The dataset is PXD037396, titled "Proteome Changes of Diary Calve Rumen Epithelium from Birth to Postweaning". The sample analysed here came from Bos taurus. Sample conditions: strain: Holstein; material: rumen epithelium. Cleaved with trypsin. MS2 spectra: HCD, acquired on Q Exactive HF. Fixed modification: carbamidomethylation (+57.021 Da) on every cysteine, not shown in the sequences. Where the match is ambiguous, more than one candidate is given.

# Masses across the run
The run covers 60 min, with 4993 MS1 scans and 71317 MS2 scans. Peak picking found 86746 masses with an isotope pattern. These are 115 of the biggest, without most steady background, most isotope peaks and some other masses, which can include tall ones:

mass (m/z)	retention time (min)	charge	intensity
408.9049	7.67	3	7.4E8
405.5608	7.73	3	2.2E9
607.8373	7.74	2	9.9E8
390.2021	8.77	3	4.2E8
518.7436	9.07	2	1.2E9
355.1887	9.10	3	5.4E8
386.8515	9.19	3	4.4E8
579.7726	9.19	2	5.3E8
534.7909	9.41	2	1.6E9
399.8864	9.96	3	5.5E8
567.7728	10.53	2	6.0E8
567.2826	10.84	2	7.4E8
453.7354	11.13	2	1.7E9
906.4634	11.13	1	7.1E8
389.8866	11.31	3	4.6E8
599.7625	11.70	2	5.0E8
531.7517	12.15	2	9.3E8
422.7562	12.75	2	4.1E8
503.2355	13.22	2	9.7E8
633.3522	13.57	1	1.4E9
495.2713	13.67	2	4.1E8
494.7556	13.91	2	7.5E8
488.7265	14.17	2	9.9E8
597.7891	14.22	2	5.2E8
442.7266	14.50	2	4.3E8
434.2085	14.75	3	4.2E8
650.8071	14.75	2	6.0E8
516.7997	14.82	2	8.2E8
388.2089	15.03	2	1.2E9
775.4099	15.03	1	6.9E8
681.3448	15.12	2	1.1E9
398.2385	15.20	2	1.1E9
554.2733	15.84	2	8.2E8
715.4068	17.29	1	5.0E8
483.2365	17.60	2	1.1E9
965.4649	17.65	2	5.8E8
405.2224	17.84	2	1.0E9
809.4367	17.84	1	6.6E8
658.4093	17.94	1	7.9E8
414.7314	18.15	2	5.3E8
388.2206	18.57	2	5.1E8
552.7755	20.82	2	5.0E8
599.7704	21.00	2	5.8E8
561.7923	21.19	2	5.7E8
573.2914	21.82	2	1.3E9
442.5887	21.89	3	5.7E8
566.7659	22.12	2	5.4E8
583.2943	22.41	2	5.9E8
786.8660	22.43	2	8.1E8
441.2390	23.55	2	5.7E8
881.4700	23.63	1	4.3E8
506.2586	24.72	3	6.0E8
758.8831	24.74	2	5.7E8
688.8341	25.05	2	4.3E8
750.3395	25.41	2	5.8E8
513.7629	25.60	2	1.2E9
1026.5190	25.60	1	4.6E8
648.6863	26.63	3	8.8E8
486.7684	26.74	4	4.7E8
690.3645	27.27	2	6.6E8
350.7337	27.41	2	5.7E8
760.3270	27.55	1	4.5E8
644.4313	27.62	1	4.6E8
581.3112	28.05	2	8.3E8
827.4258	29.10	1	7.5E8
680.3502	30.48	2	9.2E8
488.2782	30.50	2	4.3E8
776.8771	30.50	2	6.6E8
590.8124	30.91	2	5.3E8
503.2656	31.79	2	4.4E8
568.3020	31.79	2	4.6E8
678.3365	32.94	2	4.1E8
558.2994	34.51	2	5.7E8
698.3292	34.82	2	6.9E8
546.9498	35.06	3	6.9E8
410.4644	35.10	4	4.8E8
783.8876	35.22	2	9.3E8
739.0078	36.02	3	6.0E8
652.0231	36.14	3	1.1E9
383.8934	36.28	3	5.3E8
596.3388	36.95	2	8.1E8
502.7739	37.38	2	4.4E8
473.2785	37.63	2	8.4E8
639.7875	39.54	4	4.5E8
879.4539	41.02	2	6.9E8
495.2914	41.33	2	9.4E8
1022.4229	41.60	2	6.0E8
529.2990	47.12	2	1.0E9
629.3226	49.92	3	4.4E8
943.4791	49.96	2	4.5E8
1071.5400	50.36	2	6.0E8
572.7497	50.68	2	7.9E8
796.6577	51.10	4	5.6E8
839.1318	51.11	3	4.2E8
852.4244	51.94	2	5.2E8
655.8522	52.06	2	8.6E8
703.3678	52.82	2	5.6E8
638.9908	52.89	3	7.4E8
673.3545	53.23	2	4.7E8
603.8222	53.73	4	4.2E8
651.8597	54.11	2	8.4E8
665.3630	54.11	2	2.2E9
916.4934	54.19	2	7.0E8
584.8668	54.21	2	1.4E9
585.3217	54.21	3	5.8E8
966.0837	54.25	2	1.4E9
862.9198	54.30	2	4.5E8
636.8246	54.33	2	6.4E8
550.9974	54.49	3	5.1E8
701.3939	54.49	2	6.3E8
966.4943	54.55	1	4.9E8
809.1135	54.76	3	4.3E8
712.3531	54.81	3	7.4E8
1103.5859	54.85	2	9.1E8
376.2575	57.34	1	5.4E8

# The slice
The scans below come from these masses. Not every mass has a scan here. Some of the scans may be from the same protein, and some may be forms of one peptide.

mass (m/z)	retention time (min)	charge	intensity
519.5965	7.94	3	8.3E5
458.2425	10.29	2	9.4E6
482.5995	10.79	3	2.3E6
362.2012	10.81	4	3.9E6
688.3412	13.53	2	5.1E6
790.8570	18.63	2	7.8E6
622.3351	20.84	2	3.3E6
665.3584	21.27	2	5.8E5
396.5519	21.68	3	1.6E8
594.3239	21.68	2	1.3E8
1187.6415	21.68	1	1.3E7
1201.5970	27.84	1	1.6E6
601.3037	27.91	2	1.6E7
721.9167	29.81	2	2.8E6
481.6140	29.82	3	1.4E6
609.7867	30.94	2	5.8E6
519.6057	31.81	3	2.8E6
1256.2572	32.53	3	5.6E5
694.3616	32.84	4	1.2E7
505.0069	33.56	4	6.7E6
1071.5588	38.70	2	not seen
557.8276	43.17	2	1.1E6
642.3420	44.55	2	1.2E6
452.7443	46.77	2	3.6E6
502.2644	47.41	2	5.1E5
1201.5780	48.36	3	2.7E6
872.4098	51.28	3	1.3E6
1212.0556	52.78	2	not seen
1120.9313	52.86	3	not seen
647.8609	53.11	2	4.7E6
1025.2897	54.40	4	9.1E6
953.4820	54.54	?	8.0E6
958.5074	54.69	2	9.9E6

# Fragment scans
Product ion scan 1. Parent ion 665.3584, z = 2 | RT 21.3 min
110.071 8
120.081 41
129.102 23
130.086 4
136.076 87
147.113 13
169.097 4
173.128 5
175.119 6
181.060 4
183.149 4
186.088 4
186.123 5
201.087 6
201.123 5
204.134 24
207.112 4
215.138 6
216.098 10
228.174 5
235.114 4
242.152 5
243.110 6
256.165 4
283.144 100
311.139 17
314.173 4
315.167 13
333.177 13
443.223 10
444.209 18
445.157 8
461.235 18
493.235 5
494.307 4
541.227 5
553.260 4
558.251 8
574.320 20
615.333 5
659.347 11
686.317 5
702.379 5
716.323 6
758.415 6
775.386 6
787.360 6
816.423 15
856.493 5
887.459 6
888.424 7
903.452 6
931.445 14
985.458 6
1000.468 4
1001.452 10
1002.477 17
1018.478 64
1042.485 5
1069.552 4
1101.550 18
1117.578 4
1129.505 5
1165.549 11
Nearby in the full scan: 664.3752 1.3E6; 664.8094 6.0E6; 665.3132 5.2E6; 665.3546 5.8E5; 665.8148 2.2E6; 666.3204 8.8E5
Annotated peaks:
y1	175.12
y7	659.35
y8	758.42
y9	887.46
y10	1002.48
y11	1101.55
y12 2+	615.33
b2	228.17
y10-NH3	985.46
y10-NH3 2+	493.24
Possible sequences:
#1 VKVDEVGGEALGR via the M+1 peak, 0.90
Source protein: Hemoglobin subunit beta (HBB, P02070) (or a close relative)

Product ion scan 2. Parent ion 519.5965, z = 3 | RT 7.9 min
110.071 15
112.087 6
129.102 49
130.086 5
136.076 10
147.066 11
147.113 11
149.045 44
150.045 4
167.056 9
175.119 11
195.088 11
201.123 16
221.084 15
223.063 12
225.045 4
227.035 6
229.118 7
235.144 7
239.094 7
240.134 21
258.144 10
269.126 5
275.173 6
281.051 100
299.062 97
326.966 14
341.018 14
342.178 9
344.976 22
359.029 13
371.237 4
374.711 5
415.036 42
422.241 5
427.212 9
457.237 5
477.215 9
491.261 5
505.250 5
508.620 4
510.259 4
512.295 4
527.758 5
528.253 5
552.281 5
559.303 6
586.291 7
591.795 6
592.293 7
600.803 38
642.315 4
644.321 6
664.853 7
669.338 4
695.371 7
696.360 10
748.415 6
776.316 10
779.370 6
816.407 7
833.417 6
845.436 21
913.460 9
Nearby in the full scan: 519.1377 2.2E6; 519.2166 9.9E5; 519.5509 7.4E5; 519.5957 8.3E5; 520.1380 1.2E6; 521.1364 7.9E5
Annotated peaks:
y1	147.11
y7	816.41
y8	913.46
y8 2+	457.24
b3	258.14
b6	644.32
y1-H2O	129.10
y1-NH3	130.09
y2-NH3	201.12
b3-H2O	240.13
Possible sequences:
#1 GSLEKEPPEDKEAK, 0.90
Source protein: Cystathionine beta-synthase (CBS, A0A3Q1LSY7)

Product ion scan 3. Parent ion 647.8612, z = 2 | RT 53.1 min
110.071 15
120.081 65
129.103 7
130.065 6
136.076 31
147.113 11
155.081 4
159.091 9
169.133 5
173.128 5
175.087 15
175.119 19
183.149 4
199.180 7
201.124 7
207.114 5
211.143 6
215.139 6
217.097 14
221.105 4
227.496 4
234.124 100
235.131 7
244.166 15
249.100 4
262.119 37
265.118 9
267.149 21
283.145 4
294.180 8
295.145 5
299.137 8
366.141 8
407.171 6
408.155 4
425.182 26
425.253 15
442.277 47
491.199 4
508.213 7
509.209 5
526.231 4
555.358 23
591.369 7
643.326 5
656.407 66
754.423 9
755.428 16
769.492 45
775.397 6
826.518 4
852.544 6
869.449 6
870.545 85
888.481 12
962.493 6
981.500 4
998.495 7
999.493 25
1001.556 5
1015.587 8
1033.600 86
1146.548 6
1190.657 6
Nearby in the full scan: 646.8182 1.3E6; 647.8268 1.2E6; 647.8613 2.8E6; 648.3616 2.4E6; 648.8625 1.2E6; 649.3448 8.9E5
Annotated peaks:
y1	175.12
y4	442.28
y5	555.36
y6	656.41
y7	769.49
y8	870.55
y9	1033.60
b2	262.12
b3	425.18
b4	526.23
y4-NH3	425.25
y9-H2O	1015.59
b3-H2O	407.17
b3-NH3	408.16
b4-H2O	508.21
b4-NH3	509.21
a2	234.12
LP-CO internal	183.15
LP internal	211.14
TL internal	215.14
YT internal	265.12
F immonium	120.08
Y immonium	136.08
Possible sequences:
#1 NFYTLTLPLGR, 0.99
Source protein: Epoxide hydrolase 1 (EPHX1, A0A3Q1M9R4)

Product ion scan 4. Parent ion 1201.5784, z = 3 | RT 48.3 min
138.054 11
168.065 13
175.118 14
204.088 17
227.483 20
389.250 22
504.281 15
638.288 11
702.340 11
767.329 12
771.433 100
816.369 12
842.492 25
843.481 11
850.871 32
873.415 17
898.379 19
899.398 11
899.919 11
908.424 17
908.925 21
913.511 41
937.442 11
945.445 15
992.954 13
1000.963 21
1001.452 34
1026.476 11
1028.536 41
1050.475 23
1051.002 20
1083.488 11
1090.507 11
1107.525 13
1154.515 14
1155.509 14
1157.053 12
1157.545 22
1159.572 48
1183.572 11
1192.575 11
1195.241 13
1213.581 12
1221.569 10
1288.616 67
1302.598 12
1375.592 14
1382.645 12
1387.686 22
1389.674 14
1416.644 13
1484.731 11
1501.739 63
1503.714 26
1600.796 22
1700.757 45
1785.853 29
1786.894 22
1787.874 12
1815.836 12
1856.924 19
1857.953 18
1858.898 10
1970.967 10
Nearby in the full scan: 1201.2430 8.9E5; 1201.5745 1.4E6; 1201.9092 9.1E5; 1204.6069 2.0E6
Annotated peaks:
y1	175.12
y3	389.25
y4	504.28
y13	1389.67
y14	1503.71
y17	1787.87
y18	1858.90
b5	638.29
b6	767.33
b7	898.38
b8	1026.48
b9	1155.51
b10	1302.60
b13 2+	816.37
b15	1815.84
b15 2+	908.42
b17 2+	1000.96
b18 2+	1050.48
b19 2+	1107.53
b20 2+	1157.05
b21 2+	1221.57
b15-H2O 2+	899.40
b15-NH3 2+	899.92
b15 2+ isotope	908.93
Possible sequences:
#1 KNHEEEMKEFSNQLAGQVNVEM[Oxidation]DAAPGVDLTR, 0.90

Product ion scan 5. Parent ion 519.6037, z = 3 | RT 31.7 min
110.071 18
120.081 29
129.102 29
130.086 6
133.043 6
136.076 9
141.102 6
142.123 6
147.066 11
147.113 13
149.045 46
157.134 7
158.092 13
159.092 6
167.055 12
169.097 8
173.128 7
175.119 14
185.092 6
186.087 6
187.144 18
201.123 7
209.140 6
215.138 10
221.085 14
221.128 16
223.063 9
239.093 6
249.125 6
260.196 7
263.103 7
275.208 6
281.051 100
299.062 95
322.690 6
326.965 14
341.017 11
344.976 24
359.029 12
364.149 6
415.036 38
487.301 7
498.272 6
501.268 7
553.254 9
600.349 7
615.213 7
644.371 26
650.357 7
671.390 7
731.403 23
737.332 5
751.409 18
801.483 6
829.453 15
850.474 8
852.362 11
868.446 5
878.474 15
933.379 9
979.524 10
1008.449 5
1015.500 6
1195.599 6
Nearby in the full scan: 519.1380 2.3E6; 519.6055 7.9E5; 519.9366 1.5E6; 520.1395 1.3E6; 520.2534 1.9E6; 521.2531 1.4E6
Annotated peaks:
y1	147.11
y2	275.21
y6	644.37
y6 2+	322.69
y7	731.40
y8	878.47
y9	979.52
y11	1195.60
b2	215.14
y1-H2O	129.10
y1-NH3	130.09
a2	187.14
F immonium	120.08
Possible sequences:
#1 LTFDTTFSPNTGKK, 0.99
Source protein: Non-selective voltage-gated ion channel VDAC2 (VDAC2, P68002)

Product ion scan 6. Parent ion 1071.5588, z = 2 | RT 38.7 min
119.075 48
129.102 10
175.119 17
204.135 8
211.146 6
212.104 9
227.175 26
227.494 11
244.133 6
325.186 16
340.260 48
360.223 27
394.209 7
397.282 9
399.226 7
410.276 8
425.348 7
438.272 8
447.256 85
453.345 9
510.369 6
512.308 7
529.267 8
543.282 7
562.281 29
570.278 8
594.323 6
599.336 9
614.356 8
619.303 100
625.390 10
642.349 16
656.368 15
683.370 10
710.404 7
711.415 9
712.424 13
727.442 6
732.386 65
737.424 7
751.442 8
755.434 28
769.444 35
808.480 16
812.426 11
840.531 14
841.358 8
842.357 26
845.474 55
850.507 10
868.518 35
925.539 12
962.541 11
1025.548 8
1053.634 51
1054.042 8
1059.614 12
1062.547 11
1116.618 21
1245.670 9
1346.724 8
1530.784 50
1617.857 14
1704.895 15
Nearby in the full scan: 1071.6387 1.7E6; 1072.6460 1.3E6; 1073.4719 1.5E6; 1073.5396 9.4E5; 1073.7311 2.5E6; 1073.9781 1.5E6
Annotated peaks:
y1	175.12
y6	614.36
y7	711.42
y8	808.48
y10	962.54
y11	1059.61
y12	1116.62
y13	1245.67
y14	1346.72
y16	1530.78
b2	211.15
b3	325.19
b4	438.27
b6-H2O	594.32
a4	410.28
p-H2O 2+	1062.55
Possible sequences:
#1 LPNLSSPSTEGPPGPPPGTALR, 0.99
Source protein: Target of myb1 membrane trafficking protein (TOM1, A0A3Q1MAL1)

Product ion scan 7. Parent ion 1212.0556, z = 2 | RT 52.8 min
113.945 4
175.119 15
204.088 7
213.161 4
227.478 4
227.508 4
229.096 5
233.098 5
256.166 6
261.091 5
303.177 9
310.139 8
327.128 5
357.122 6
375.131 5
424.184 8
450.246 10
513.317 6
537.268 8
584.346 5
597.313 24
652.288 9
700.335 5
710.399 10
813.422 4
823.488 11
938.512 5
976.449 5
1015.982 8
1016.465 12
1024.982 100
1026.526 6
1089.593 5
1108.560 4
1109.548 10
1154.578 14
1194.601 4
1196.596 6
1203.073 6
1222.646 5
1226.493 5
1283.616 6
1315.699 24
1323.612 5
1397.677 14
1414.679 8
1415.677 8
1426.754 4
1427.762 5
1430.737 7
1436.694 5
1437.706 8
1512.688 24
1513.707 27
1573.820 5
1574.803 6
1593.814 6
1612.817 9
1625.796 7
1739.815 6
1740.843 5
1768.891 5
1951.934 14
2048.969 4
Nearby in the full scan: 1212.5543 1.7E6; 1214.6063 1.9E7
Annotated peaks:
y1	175.12
y2	303.18
y3	450.25
y4	597.31
y5	710.40
y6	823.49
y7	938.51
y9	1154.58
y10	1283.62
y11	1397.68
y12	1512.69
y13	1625.80
y14	1739.82
y16	1951.93
y16 2+	976.45
y17	2048.97
y17 2+	1024.98
b2	261.09
b3	375.13
y17-H2O 2+	1015.98
y17-NH3 2+	1016.47
b3-H2O	357.12
a2	233.10
PPD internal	310.14
PDN internal	327.13
NPPD internal	424.18
PPDNI internal	537.27
Possible sequences:
#1 EMNPPDNIDNEESDIIFFQR, 0.90
Source protein: Interleukin-18 (IL18, Q9TU73)

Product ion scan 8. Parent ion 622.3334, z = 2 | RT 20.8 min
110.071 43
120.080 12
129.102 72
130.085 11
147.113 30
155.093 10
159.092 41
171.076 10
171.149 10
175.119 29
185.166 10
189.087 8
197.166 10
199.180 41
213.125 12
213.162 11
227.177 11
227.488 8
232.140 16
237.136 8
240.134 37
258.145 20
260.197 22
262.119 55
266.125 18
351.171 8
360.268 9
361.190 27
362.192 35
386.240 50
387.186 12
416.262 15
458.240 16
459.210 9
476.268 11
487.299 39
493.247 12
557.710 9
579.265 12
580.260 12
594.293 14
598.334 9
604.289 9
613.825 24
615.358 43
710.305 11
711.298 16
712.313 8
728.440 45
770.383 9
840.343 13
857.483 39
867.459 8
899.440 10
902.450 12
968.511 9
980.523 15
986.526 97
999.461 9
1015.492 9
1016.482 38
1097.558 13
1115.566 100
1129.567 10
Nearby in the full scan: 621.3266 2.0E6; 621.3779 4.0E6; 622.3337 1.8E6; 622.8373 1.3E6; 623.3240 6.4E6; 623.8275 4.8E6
Annotated peaks:
y1	175.12
y2	232.14
y4	416.26
y5	487.30
y6	615.36
y7	728.44
y8	857.48
y9	986.53
y10	1115.57
b2	258.15
b3	387.19
b8	899.44
y6-NH3	598.33
y9-H2O	968.51
y10-H2O	1097.56
b2-H2O	240.13
p-NH3 2+	613.83
Possible sequences:
#1 KEEELQAALGR, 0.99
Source protein: Myosin-11 (MYH11, A0A3Q1LWN6)

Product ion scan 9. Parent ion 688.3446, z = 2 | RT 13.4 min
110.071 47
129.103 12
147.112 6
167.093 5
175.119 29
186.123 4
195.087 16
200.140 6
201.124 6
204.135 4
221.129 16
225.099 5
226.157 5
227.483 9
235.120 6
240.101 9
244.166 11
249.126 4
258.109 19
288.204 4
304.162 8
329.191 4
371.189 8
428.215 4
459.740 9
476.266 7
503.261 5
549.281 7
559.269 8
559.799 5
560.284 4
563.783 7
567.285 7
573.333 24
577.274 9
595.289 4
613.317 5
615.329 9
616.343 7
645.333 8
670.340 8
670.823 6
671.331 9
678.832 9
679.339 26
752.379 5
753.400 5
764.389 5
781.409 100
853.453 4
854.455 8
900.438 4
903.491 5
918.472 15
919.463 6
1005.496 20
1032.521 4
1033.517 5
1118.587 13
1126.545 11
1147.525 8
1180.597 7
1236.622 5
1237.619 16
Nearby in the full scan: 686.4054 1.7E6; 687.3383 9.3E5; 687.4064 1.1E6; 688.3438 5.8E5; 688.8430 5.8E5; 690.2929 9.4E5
Annotated peaks:
y1	175.12
y3	329.19
y4	476.27
y5	613.32
y7	781.41
y8	918.47
y8 2+	459.74
y9	1005.50
y9 2+	503.26
y10	1118.59
y10 2+	559.80
b2	258.11
b3	371.19
b5	595.29
b8	900.44
y7-NH3	764.39
b2-H2O	240.10
b5-H2O	577.27
p-H2O 2+	679.34
LS internal	201.12
SH internal	225.10
HP internal	235.12
H immonium	110.07
Possible sequences:
#1 EQLSHPAHFGPR, 0.99
Source protein: Small ribosomal subunit protein mS25 (MRPS25, P82669)

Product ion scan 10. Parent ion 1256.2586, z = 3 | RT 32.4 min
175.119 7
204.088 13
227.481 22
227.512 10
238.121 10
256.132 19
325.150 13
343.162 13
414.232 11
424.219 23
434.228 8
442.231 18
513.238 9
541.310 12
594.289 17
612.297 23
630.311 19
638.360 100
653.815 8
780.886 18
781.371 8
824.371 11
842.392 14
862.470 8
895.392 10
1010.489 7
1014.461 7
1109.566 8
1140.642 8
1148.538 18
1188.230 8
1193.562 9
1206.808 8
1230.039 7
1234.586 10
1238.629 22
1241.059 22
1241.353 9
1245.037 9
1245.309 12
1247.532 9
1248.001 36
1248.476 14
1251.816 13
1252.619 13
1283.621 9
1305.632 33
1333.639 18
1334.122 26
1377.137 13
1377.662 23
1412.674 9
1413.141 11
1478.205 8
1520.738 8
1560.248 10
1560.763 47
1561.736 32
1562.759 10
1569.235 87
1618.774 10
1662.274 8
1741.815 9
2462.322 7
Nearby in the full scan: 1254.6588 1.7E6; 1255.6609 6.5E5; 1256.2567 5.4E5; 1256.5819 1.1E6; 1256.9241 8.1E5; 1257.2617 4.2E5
Annotated peaks:
y1	175.12
y5	541.31
y6	638.36
y8	862.47
y13	1305.63
y16	1560.76
y16 2+	780.89
y23 2+	1148.54
y25 2+	1234.59
y27 2+	1333.64
y28 2+	1377.14
y29 2+	1412.67
y32 2+	1569.24
y33 2+	1618.77
y37 3+	1193.56
b4	343.16
b7	630.31
b11	1014.46
b35 2+	1662.27
y32-H2O 2+	1560.25
b4-H2O	325.15
b6-H2O	513.24
b7-H2O	612.30
PGT-H2O internal	238.12
PGT internal	256.13
PSAPA internal	424.22
PGTSV internal	442.23
Possible sequences:
#1 TSPGTSVPSEASPTATPESSTSFPSAPASGMSHPPPTAR, 0.90
Source protein: UV excision repair protein RAD23 homolog A (RAD23A, A3KMV2)

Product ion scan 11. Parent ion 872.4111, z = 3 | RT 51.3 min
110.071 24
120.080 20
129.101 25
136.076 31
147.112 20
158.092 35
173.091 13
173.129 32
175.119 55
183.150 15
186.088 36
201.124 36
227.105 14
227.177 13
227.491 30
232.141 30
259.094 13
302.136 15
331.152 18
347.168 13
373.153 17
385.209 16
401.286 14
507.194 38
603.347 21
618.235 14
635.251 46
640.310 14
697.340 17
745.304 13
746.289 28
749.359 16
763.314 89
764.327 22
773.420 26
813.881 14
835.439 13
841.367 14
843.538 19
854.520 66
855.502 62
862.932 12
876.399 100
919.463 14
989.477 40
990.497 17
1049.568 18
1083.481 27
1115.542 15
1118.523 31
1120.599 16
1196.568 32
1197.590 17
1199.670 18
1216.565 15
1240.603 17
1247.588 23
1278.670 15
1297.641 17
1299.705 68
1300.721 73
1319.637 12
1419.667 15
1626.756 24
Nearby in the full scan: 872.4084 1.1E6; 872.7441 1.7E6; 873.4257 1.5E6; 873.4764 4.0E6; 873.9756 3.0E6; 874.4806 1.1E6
Annotated peaks:
y1	175.12
y2	232.14
y3	347.17
y4	507.19
y5	635.25
y6	763.31
y7	876.40
y8	989.48
y9	1118.52
y10	1247.59
y12	1419.67
b2	186.09
b10	1083.48
b11	1196.57
b12	1297.64
b14 2+	749.36
b15	1626.76
b15 2+	813.88
y5-NH3	618.24
y6-H2O	745.30
y6-NH3	746.29
y6-H2O 2+	373.15
b12-H2O 2+	640.31
a2	158.09
TA internal	173.09
IL internal	227.18
EE internal	259.09
TAE internal	302.14
H immonium	110.07
Y immonium	136.08
Possible sequences:
#1 NASNPLAHYDITAEEILQQCDGR, 0.99
Source protein: Cystathionine beta-synthase (CBS, A0A3Q1LSY7)

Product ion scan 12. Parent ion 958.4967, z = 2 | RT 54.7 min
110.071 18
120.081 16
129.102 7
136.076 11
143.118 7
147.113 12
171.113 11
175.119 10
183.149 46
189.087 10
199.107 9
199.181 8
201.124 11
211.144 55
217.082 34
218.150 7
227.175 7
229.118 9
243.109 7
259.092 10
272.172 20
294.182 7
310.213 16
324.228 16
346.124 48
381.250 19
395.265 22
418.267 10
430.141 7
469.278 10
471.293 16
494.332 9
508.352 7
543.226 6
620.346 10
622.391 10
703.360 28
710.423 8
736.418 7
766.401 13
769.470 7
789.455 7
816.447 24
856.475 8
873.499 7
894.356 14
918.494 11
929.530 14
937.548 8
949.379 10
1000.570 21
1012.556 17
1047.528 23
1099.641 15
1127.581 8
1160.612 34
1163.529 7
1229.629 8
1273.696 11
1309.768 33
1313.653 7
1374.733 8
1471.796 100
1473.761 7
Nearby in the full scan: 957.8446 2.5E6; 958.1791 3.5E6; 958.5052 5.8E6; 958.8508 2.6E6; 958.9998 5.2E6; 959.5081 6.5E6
Annotated peaks:
y1	175.12
y7	789.46
y8	918.49
y9	1047.53
y10	1160.61
y11	1273.70
y12	1374.73
y13	1471.80
b2	217.08
b3	346.12
a2	189.09
Possible sequences:
#1 SEEVPTILEETTELLGR, 0.99
Source protein: DIAPH1 protein (A0ABI0P1R2)

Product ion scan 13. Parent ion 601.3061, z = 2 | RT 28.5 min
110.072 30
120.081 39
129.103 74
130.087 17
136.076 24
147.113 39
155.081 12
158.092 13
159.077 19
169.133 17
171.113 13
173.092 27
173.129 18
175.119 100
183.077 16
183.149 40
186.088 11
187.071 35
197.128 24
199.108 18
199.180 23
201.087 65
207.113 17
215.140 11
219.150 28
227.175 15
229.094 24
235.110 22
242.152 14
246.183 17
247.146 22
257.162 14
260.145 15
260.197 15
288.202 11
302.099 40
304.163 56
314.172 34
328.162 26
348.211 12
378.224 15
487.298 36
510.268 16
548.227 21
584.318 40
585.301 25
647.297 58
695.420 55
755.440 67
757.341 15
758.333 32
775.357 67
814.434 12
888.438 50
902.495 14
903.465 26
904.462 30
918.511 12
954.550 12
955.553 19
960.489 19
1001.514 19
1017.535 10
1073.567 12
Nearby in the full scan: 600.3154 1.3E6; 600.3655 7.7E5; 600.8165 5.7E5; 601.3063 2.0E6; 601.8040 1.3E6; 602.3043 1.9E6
Annotated peaks:
y1	175.12
y2	304.16
y4	548.23
y5	647.30
y6	775.36
y7	888.44
y8	1001.51
b2	201.09
b3	314.17
y1-NH3	158.09
y6-H2O	757.34
y6-NH3	758.33
b2-H2O	183.08
a2	173.09
Possible sequences:
#1 EALLQVEDER, 0.99
Source protein: Myosin-11 (MYH11, A0A3Q1LWN6)

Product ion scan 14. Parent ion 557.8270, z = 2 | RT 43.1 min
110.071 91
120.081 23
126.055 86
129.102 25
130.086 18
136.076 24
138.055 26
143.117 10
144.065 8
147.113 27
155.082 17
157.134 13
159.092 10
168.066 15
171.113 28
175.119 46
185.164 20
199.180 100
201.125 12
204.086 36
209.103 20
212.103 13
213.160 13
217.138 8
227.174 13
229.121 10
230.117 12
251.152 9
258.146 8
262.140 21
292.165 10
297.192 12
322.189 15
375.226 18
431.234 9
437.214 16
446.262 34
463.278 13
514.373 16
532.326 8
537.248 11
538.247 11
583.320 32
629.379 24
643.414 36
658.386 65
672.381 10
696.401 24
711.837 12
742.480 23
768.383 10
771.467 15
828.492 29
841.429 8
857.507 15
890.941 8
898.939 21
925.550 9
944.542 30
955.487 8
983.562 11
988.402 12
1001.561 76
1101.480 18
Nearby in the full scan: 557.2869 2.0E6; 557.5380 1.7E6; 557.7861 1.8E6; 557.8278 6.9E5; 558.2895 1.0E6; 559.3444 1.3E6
Annotated peaks:
y1	175.12
y4	514.37
y5	643.41
y6	742.48
y7	857.51
y8	944.54
y9	1001.56
b2	171.11
b3	258.15
y9-H2O	983.56
a2	143.12
Possible sequences:
#1 IGSDVELILR, 0.99
Source protein: Complex III assembly factor LYRM7 (LYRM7, Q2M2S9)
Another precursor seems to contribute: MGPGIGAILER, 2+, precursor 557.31. Ions: y6 658.39, y7 771.47, y8 828.49, y9 925.55

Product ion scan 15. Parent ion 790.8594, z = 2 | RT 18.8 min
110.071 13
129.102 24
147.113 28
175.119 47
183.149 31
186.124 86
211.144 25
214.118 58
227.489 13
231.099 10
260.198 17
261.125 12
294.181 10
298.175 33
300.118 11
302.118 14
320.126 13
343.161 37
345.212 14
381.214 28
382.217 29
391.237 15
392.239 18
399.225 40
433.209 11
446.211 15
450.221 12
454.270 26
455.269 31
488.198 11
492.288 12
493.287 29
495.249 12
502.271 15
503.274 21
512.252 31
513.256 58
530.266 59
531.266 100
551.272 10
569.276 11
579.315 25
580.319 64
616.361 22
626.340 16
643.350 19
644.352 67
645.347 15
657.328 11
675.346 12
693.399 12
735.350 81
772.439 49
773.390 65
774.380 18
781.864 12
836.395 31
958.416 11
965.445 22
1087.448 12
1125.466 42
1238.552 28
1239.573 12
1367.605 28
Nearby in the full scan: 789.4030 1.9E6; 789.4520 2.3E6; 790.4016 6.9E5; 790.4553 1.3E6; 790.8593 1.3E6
Annotated peaks:
y1	147.11
y4	450.22
y5	551.27
y7	735.35
y8	836.40
y9	965.45
y10	1125.47
y11	1238.55
y12	1367.61
b2	214.12
b3	343.16
y1-H2O	129.10
a2	186.12
p-H2O 2+	781.86
PSTSD internal	488.20
Possible sequences:
#1 NVELCETPSTSDTK, 0.99
Source protein: UBX domain-containing protein 4 (UBXN4, Q3ZBU9)

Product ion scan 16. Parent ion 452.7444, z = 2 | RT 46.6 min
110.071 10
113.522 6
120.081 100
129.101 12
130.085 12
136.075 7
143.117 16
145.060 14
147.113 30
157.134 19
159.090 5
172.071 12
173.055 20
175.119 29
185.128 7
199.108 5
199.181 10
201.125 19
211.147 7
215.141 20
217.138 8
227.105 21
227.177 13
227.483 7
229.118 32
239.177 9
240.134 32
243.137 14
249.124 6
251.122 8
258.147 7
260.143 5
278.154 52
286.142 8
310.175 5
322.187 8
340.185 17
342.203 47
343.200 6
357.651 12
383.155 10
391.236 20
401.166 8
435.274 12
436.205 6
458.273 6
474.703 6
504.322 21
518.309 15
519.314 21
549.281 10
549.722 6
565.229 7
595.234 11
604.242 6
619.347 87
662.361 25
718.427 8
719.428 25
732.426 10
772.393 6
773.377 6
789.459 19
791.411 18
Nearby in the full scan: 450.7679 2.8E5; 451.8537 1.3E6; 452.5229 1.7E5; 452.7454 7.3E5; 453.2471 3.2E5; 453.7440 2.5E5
Annotated peaks:
y1	147.11
y2	278.15
y3	391.24
y4	504.32
y5	619.35
y5 2+	310.18
y6	732.43
y7	789.46
b2	173.06
b3	286.14
b4	401.17
y1-H2O	129.10
y1-NH3	130.09
y2-H2O	260.14
b4-H2O	383.16
a2	145.06
a3	258.15
IDL internal	342.20
Possible sequences:
#1 N[Deamidated]GIDLLMK, 0.99
Source protein: Actin-related protein 2/3 complex subunit 5-like protein (ARPC5L, Q5E963)

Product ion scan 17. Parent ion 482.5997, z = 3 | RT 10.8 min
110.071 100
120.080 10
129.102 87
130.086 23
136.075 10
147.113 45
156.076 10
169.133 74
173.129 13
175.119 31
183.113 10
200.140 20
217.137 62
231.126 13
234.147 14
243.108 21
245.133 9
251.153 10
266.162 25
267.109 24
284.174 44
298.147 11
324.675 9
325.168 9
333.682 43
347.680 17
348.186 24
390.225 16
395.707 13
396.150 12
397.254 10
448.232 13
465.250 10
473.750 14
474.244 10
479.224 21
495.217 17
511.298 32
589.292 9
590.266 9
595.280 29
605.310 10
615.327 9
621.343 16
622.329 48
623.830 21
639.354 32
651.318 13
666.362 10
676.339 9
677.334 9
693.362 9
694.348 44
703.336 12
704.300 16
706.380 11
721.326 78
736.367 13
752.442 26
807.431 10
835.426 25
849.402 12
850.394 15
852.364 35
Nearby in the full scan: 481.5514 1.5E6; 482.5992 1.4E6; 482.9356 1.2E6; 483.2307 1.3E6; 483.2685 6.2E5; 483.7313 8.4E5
Annotated peaks:
y1	147.11
y2	284.17
y3	397.25
y4	511.30
y5	639.35
y6	752.44
y10 2+	623.83
b2	200.14
b5	595.28
b5 2+	298.15
b6	694.35
b6 2+	347.68
b7	807.43
y1-H2O	129.10
y1-NH3	130.09
y2-H2O	266.16
y5-NH3	622.33
y10-NH3 2+	615.33
b2-NH3	183.11
b4-H2O	448.23
b6-H2O	676.34
b6-NH3	677.33
b7-NH3 2+	395.71
HEE internal	396.15
HEEV internal	495.22
H immonium	110.07
Possible sequences:
#1 AKHEEVLQNLHK, 0.99
Source protein: CAP-Gly domain containing linker protein 1 (CLIP1, A0A3Q1MMB2)
Another precursor seems to contribute: LMNQMNSK, 2+, precursor 483.23. Ions: y2 234.15, b2 245.13, y3 348.19, y4 479.22, y6 721.33, y7 852.36

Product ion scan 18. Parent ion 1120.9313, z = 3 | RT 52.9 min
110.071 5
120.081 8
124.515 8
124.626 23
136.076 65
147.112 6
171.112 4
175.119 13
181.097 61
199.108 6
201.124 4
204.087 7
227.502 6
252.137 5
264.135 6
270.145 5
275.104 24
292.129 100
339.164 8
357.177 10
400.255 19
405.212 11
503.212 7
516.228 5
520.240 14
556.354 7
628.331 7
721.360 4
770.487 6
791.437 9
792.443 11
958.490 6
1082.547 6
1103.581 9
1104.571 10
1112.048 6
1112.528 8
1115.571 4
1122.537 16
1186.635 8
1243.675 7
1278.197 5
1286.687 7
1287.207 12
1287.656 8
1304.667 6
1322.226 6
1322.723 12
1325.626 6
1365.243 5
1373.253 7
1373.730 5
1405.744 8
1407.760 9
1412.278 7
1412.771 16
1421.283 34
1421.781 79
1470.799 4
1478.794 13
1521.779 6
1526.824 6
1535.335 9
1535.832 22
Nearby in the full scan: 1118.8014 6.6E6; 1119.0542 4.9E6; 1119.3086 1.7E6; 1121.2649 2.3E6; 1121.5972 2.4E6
Annotated peaks:
y1	147.11
y4	400.26
y5	556.35
y7	770.49
y23 2+	1186.64
y25 2+	1286.69
y26 2+	1322.23
y28 2+	1421.28
y29 2+	1478.79
y30 2+	1535.34
b2	292.13
b3	405.21
b4	520.24
y25-NH3 2+	1278.20
y28-H2O 2+	1412.28
y28-NH3 2+	1412.77
y30-NH3 2+	1526.82
b2-NH3	275.10
b4-NH3	503.21
b25-NH3 2+	1287.66
a2	264.14
IG internal	171.11
PT-H2O internal	181.10
PT internal	199.11
SI internal	201.12
PTA internal	270.15
QLD internal	357.18
Y immonium	136.08
y26 2+ isotope	1322.72
y28 2+ isotope	1421.78
y30 2+ isotope	1535.83
Possible sequences:
#1 YQLDPTASISAKVN[Ammonia-loss]NSSLIGVGYTQTLRPGVK, 0.15
#2 YQLDPTASISAKVNN[Ammonia-loss]SSLIGVGYTQTLRPGVK, 0.15
#3 YQLDPTASISAKVNNSSLIGVGYTQ[Ammonia-loss]TLRPGVK, 0.05
#4 anything else, 0.65
Source protein: Non-selective voltage-gated ion channel VDAC2 (VDAC2, P68002), if the peptide is right

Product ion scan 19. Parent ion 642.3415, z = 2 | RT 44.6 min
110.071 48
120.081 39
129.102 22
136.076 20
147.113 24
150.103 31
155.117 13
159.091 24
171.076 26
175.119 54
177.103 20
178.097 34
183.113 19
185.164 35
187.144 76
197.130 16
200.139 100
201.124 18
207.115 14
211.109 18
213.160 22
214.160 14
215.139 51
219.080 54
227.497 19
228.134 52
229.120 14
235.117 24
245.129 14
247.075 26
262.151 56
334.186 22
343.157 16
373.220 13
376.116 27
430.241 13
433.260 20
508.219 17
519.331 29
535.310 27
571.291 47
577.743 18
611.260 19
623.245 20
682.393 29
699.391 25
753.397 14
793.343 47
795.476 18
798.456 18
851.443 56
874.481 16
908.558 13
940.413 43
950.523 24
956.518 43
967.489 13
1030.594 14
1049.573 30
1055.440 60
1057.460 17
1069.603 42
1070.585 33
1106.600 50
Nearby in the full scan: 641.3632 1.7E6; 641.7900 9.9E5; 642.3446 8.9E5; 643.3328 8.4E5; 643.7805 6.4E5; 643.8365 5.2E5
Annotated peaks:
y1	147.11
y4	519.33
y5	682.39
y6	795.48
y7	908.56
b2	247.08
b3	376.12
y1-H2O	129.10
a2	219.08
F immonium	120.08
Y immonium	136.08
Possible sequences:
#1 DMELIYPFKK, 0.90
Source protein: Epoxide hydrolase 1 (EPHX1, A0A3Q1M9R4)
Another precursor seems to contribute: NLDFGIDMDSR, 2+, precursor 641.79. Ions: y1 175.12, b2 228.13, y2 262.15, y4 508.22, y5 623.25, y8 940.41, y9 1055.44

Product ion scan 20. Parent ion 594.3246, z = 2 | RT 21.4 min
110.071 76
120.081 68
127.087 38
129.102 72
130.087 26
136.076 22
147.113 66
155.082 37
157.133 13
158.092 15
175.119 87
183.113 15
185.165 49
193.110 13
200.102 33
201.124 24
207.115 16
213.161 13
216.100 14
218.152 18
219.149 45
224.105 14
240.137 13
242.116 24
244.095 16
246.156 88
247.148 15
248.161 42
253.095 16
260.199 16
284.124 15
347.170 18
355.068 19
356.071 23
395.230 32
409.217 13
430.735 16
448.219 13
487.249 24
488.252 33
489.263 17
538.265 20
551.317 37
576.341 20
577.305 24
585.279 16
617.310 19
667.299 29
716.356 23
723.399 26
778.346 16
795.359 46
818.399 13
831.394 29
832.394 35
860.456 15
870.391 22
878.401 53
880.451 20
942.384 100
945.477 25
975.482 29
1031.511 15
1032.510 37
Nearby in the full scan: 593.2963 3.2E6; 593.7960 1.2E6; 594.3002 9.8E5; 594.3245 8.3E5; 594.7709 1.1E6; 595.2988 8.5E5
Annotated peaks:
y1	147.11
y2	260.20
y5	576.34
y6	723.40
y7	860.46
y7 2+	430.74
y8	975.48
y8 2+	488.25
b2	213.16
y1-H2O	129.10
y1-NH3	130.09
a2	185.17
H immonium	110.07
F immonium	120.08
Possible sequences:
#1 VIDHFTSQLK, 0.99
Source protein: CAP-Gly domain containing linker protein 1 (CLIP1, A0A3Q1MMB2)

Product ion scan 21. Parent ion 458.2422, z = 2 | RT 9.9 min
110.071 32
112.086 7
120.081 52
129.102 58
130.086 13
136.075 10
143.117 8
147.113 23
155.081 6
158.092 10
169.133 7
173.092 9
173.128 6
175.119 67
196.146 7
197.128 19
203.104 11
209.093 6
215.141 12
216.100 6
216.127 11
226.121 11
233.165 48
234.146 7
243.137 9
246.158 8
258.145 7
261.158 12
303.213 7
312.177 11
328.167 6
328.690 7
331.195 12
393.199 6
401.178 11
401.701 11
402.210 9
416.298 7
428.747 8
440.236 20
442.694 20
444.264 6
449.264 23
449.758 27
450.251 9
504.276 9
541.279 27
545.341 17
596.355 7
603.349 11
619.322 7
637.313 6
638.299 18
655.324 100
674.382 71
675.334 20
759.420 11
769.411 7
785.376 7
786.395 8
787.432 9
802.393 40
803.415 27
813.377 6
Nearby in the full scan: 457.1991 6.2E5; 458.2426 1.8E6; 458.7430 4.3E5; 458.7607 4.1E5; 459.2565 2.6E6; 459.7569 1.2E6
Annotated peaks:
y1	175.12
y2	312.18
y3	440.24
y4	541.28
y5	655.32
y5 2+	328.17
y6	802.39
y6 2+	401.70
b2	261.16
y1-NH3	158.09
y5-H2O	637.31
y5-NH3	638.30
y6-NH3	785.38
a2	233.17
H immonium	110.07
R-NH3 immonium	112.09
F immonium	120.08
Possible sequences:
#1 LFNTQHR, 0.99
Source protein: Stromal cell-derived factor 2-like protein 1 (SDF2L1, Q3T083)

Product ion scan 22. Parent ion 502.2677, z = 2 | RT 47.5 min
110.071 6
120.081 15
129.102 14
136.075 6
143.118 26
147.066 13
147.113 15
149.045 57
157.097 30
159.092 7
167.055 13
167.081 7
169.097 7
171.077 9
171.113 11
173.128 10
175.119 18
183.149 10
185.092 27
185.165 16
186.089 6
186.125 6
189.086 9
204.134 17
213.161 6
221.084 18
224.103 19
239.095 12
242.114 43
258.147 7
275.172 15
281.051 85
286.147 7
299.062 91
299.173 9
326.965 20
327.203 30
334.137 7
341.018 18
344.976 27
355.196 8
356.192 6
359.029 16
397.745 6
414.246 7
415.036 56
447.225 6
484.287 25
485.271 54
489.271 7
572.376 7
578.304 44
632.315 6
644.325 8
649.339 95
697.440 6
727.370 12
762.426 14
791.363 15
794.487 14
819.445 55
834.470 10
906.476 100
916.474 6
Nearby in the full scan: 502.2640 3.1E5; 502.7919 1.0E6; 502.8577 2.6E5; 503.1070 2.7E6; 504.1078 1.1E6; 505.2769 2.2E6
Annotated peaks:
y1	175.12
y5	578.30
y6	649.34
y7	762.43
y8	819.45
y9	906.48
b2	185.09
b3	242.11
b4	355.20
y2-NH3	286.15
y6-NH3	632.32
b2-H2O	167.08
b3-H2O	224.10
a2	157.10
a4	327.20
GIAG internal	299.17
F immonium	120.08
Possible sequences:
#1 PSGIAGAFQR, 0.99
Source protein: ATP synthase F(0) complex subunit f, mitochondrial (ATP5MF, Q28851)

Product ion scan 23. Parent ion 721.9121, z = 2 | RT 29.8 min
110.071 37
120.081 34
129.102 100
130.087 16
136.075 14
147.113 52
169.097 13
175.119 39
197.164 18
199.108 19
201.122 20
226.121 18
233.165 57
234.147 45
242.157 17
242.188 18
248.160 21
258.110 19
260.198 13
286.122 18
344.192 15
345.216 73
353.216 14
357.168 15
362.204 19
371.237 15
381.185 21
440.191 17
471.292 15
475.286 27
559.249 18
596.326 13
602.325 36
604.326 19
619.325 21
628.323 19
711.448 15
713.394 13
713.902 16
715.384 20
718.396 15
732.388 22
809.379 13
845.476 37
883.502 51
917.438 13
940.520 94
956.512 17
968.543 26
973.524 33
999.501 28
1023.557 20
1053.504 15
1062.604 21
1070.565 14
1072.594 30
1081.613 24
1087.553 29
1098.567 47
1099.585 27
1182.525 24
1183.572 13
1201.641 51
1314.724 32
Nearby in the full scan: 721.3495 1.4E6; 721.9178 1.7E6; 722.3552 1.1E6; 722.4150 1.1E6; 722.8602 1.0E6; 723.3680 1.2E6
Annotated peaks:
y1	147.11
y2	234.15
y3	362.20
y4	475.29
y5	604.33
y6	732.39
y7	845.48
y8	973.52
y9	1072.59
y10	1201.64
y11	1314.72
b2	242.19
b6	711.45
b8	968.54
b9	1081.61
y1-H2O	129.10
y1-NH3	130.09
y3-H2O	344.19
y8-NH3	956.51
b3-H2O	353.22
p-NH3 2+	713.39
p-NH3 2+ isotope	713.90
Possible sequences:
#1 KLEVQLQELQSK, 0.99
Source protein: Myosin-11 (MYH11, A0A3Q1LWN6)

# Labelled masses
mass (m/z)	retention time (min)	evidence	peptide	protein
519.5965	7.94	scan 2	GSLEKEPPEDKEAK	CBS
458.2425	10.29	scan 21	LFNTQHR	SDF2L1
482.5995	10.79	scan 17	AKHEEVLQNLHK	CLIP1
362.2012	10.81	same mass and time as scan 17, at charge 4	AKHEEVLQNLHK	CLIP1
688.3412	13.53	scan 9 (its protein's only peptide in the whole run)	EQLSHPAHFGPR	MRPS25 (rests on one peptide)
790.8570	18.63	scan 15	NVELCETPSTSDTK	UBXN4
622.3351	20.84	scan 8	KEEELQAALGR	MYH11
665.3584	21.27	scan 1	VKVDEVGGEALGR via the M+1 peak	HBB (or a close relative)
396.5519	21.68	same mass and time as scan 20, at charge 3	VIDHFTSQLK	CLIP1
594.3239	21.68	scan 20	VIDHFTSQLK	CLIP1
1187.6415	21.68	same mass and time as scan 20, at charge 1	VIDHFTSQLK	CLIP1
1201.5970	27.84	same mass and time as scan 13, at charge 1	EALLQVEDER	MYH11
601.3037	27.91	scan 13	EALLQVEDER	MYH11
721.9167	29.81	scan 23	KLEVQLQELQSK	MYH11
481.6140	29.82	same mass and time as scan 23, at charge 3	KLEVQLQELQSK	MYH11
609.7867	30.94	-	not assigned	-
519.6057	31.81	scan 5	LTFDTTFSPNTGKK	VDAC2
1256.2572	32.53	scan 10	TSPGTSVPSEASPTATPESSTSFPSAPASGMSHPPPTAR	RAD23A
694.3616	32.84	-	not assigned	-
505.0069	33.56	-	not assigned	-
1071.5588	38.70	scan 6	LPNLSSPSTEGPPGPPPGTALR	TOM1
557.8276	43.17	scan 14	IGSDVELILR	LYRM7
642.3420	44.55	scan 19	DMELIYPFKK	EPHX1
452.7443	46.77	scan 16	N[Deamidated]GIDLLMK	ARPC5L
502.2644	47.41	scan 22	PSGIAGAFQR	ATP5MF
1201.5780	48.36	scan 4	KNHEEEMKEFSNQLAGQVNVEM[Oxidation]DAAPGVDLTR	-
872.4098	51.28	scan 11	NASNPLAHYDITAEEILQQCDGR	CBS
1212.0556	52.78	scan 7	EMNPPDNIDNEESDIIFFQR	IL18
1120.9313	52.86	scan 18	YQLDPTASISAKVN[Ammonia-loss]NSSLIGVGYTQTLRPGVK (only a guess)	VDAC2, if the peptide is right
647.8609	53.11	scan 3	NFYTLTLPLGR	EPHX1
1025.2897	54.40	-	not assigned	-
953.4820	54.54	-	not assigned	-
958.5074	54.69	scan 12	SEEVPTILEETTELLGR	DIAPH1 protein (A0ABI0P1R2)

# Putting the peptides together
- Scans 2 and 11: 2 peptides of Cystathionine beta-synthase (CBS, A0A3Q1LSY7). These scans cover residues 53-66 and 252-274 of its 596 residues.
- Scans 3 and 19: 2 peptides of Epoxide hydrolase 1 (EPHX1, A0A3Q1M9R4). These scans cover residues 315-325 and 337-346 of its 510 residues.
- Scans 8, 13 and 23: 3 peptides of Myosin-11 (MYH11, A0A3Q1LWN6). These scans cover residues 1095-1105, 1263-1274 and 1860-1869 of its 1979 residues.
- Scans 17 and 20: 2 peptides of CAP-Gly domain containing linker protein 1 (CLIP1, A0A3Q1MMB2). These scans cover residues 747-756 and 1027-1038 of its 2215 residues.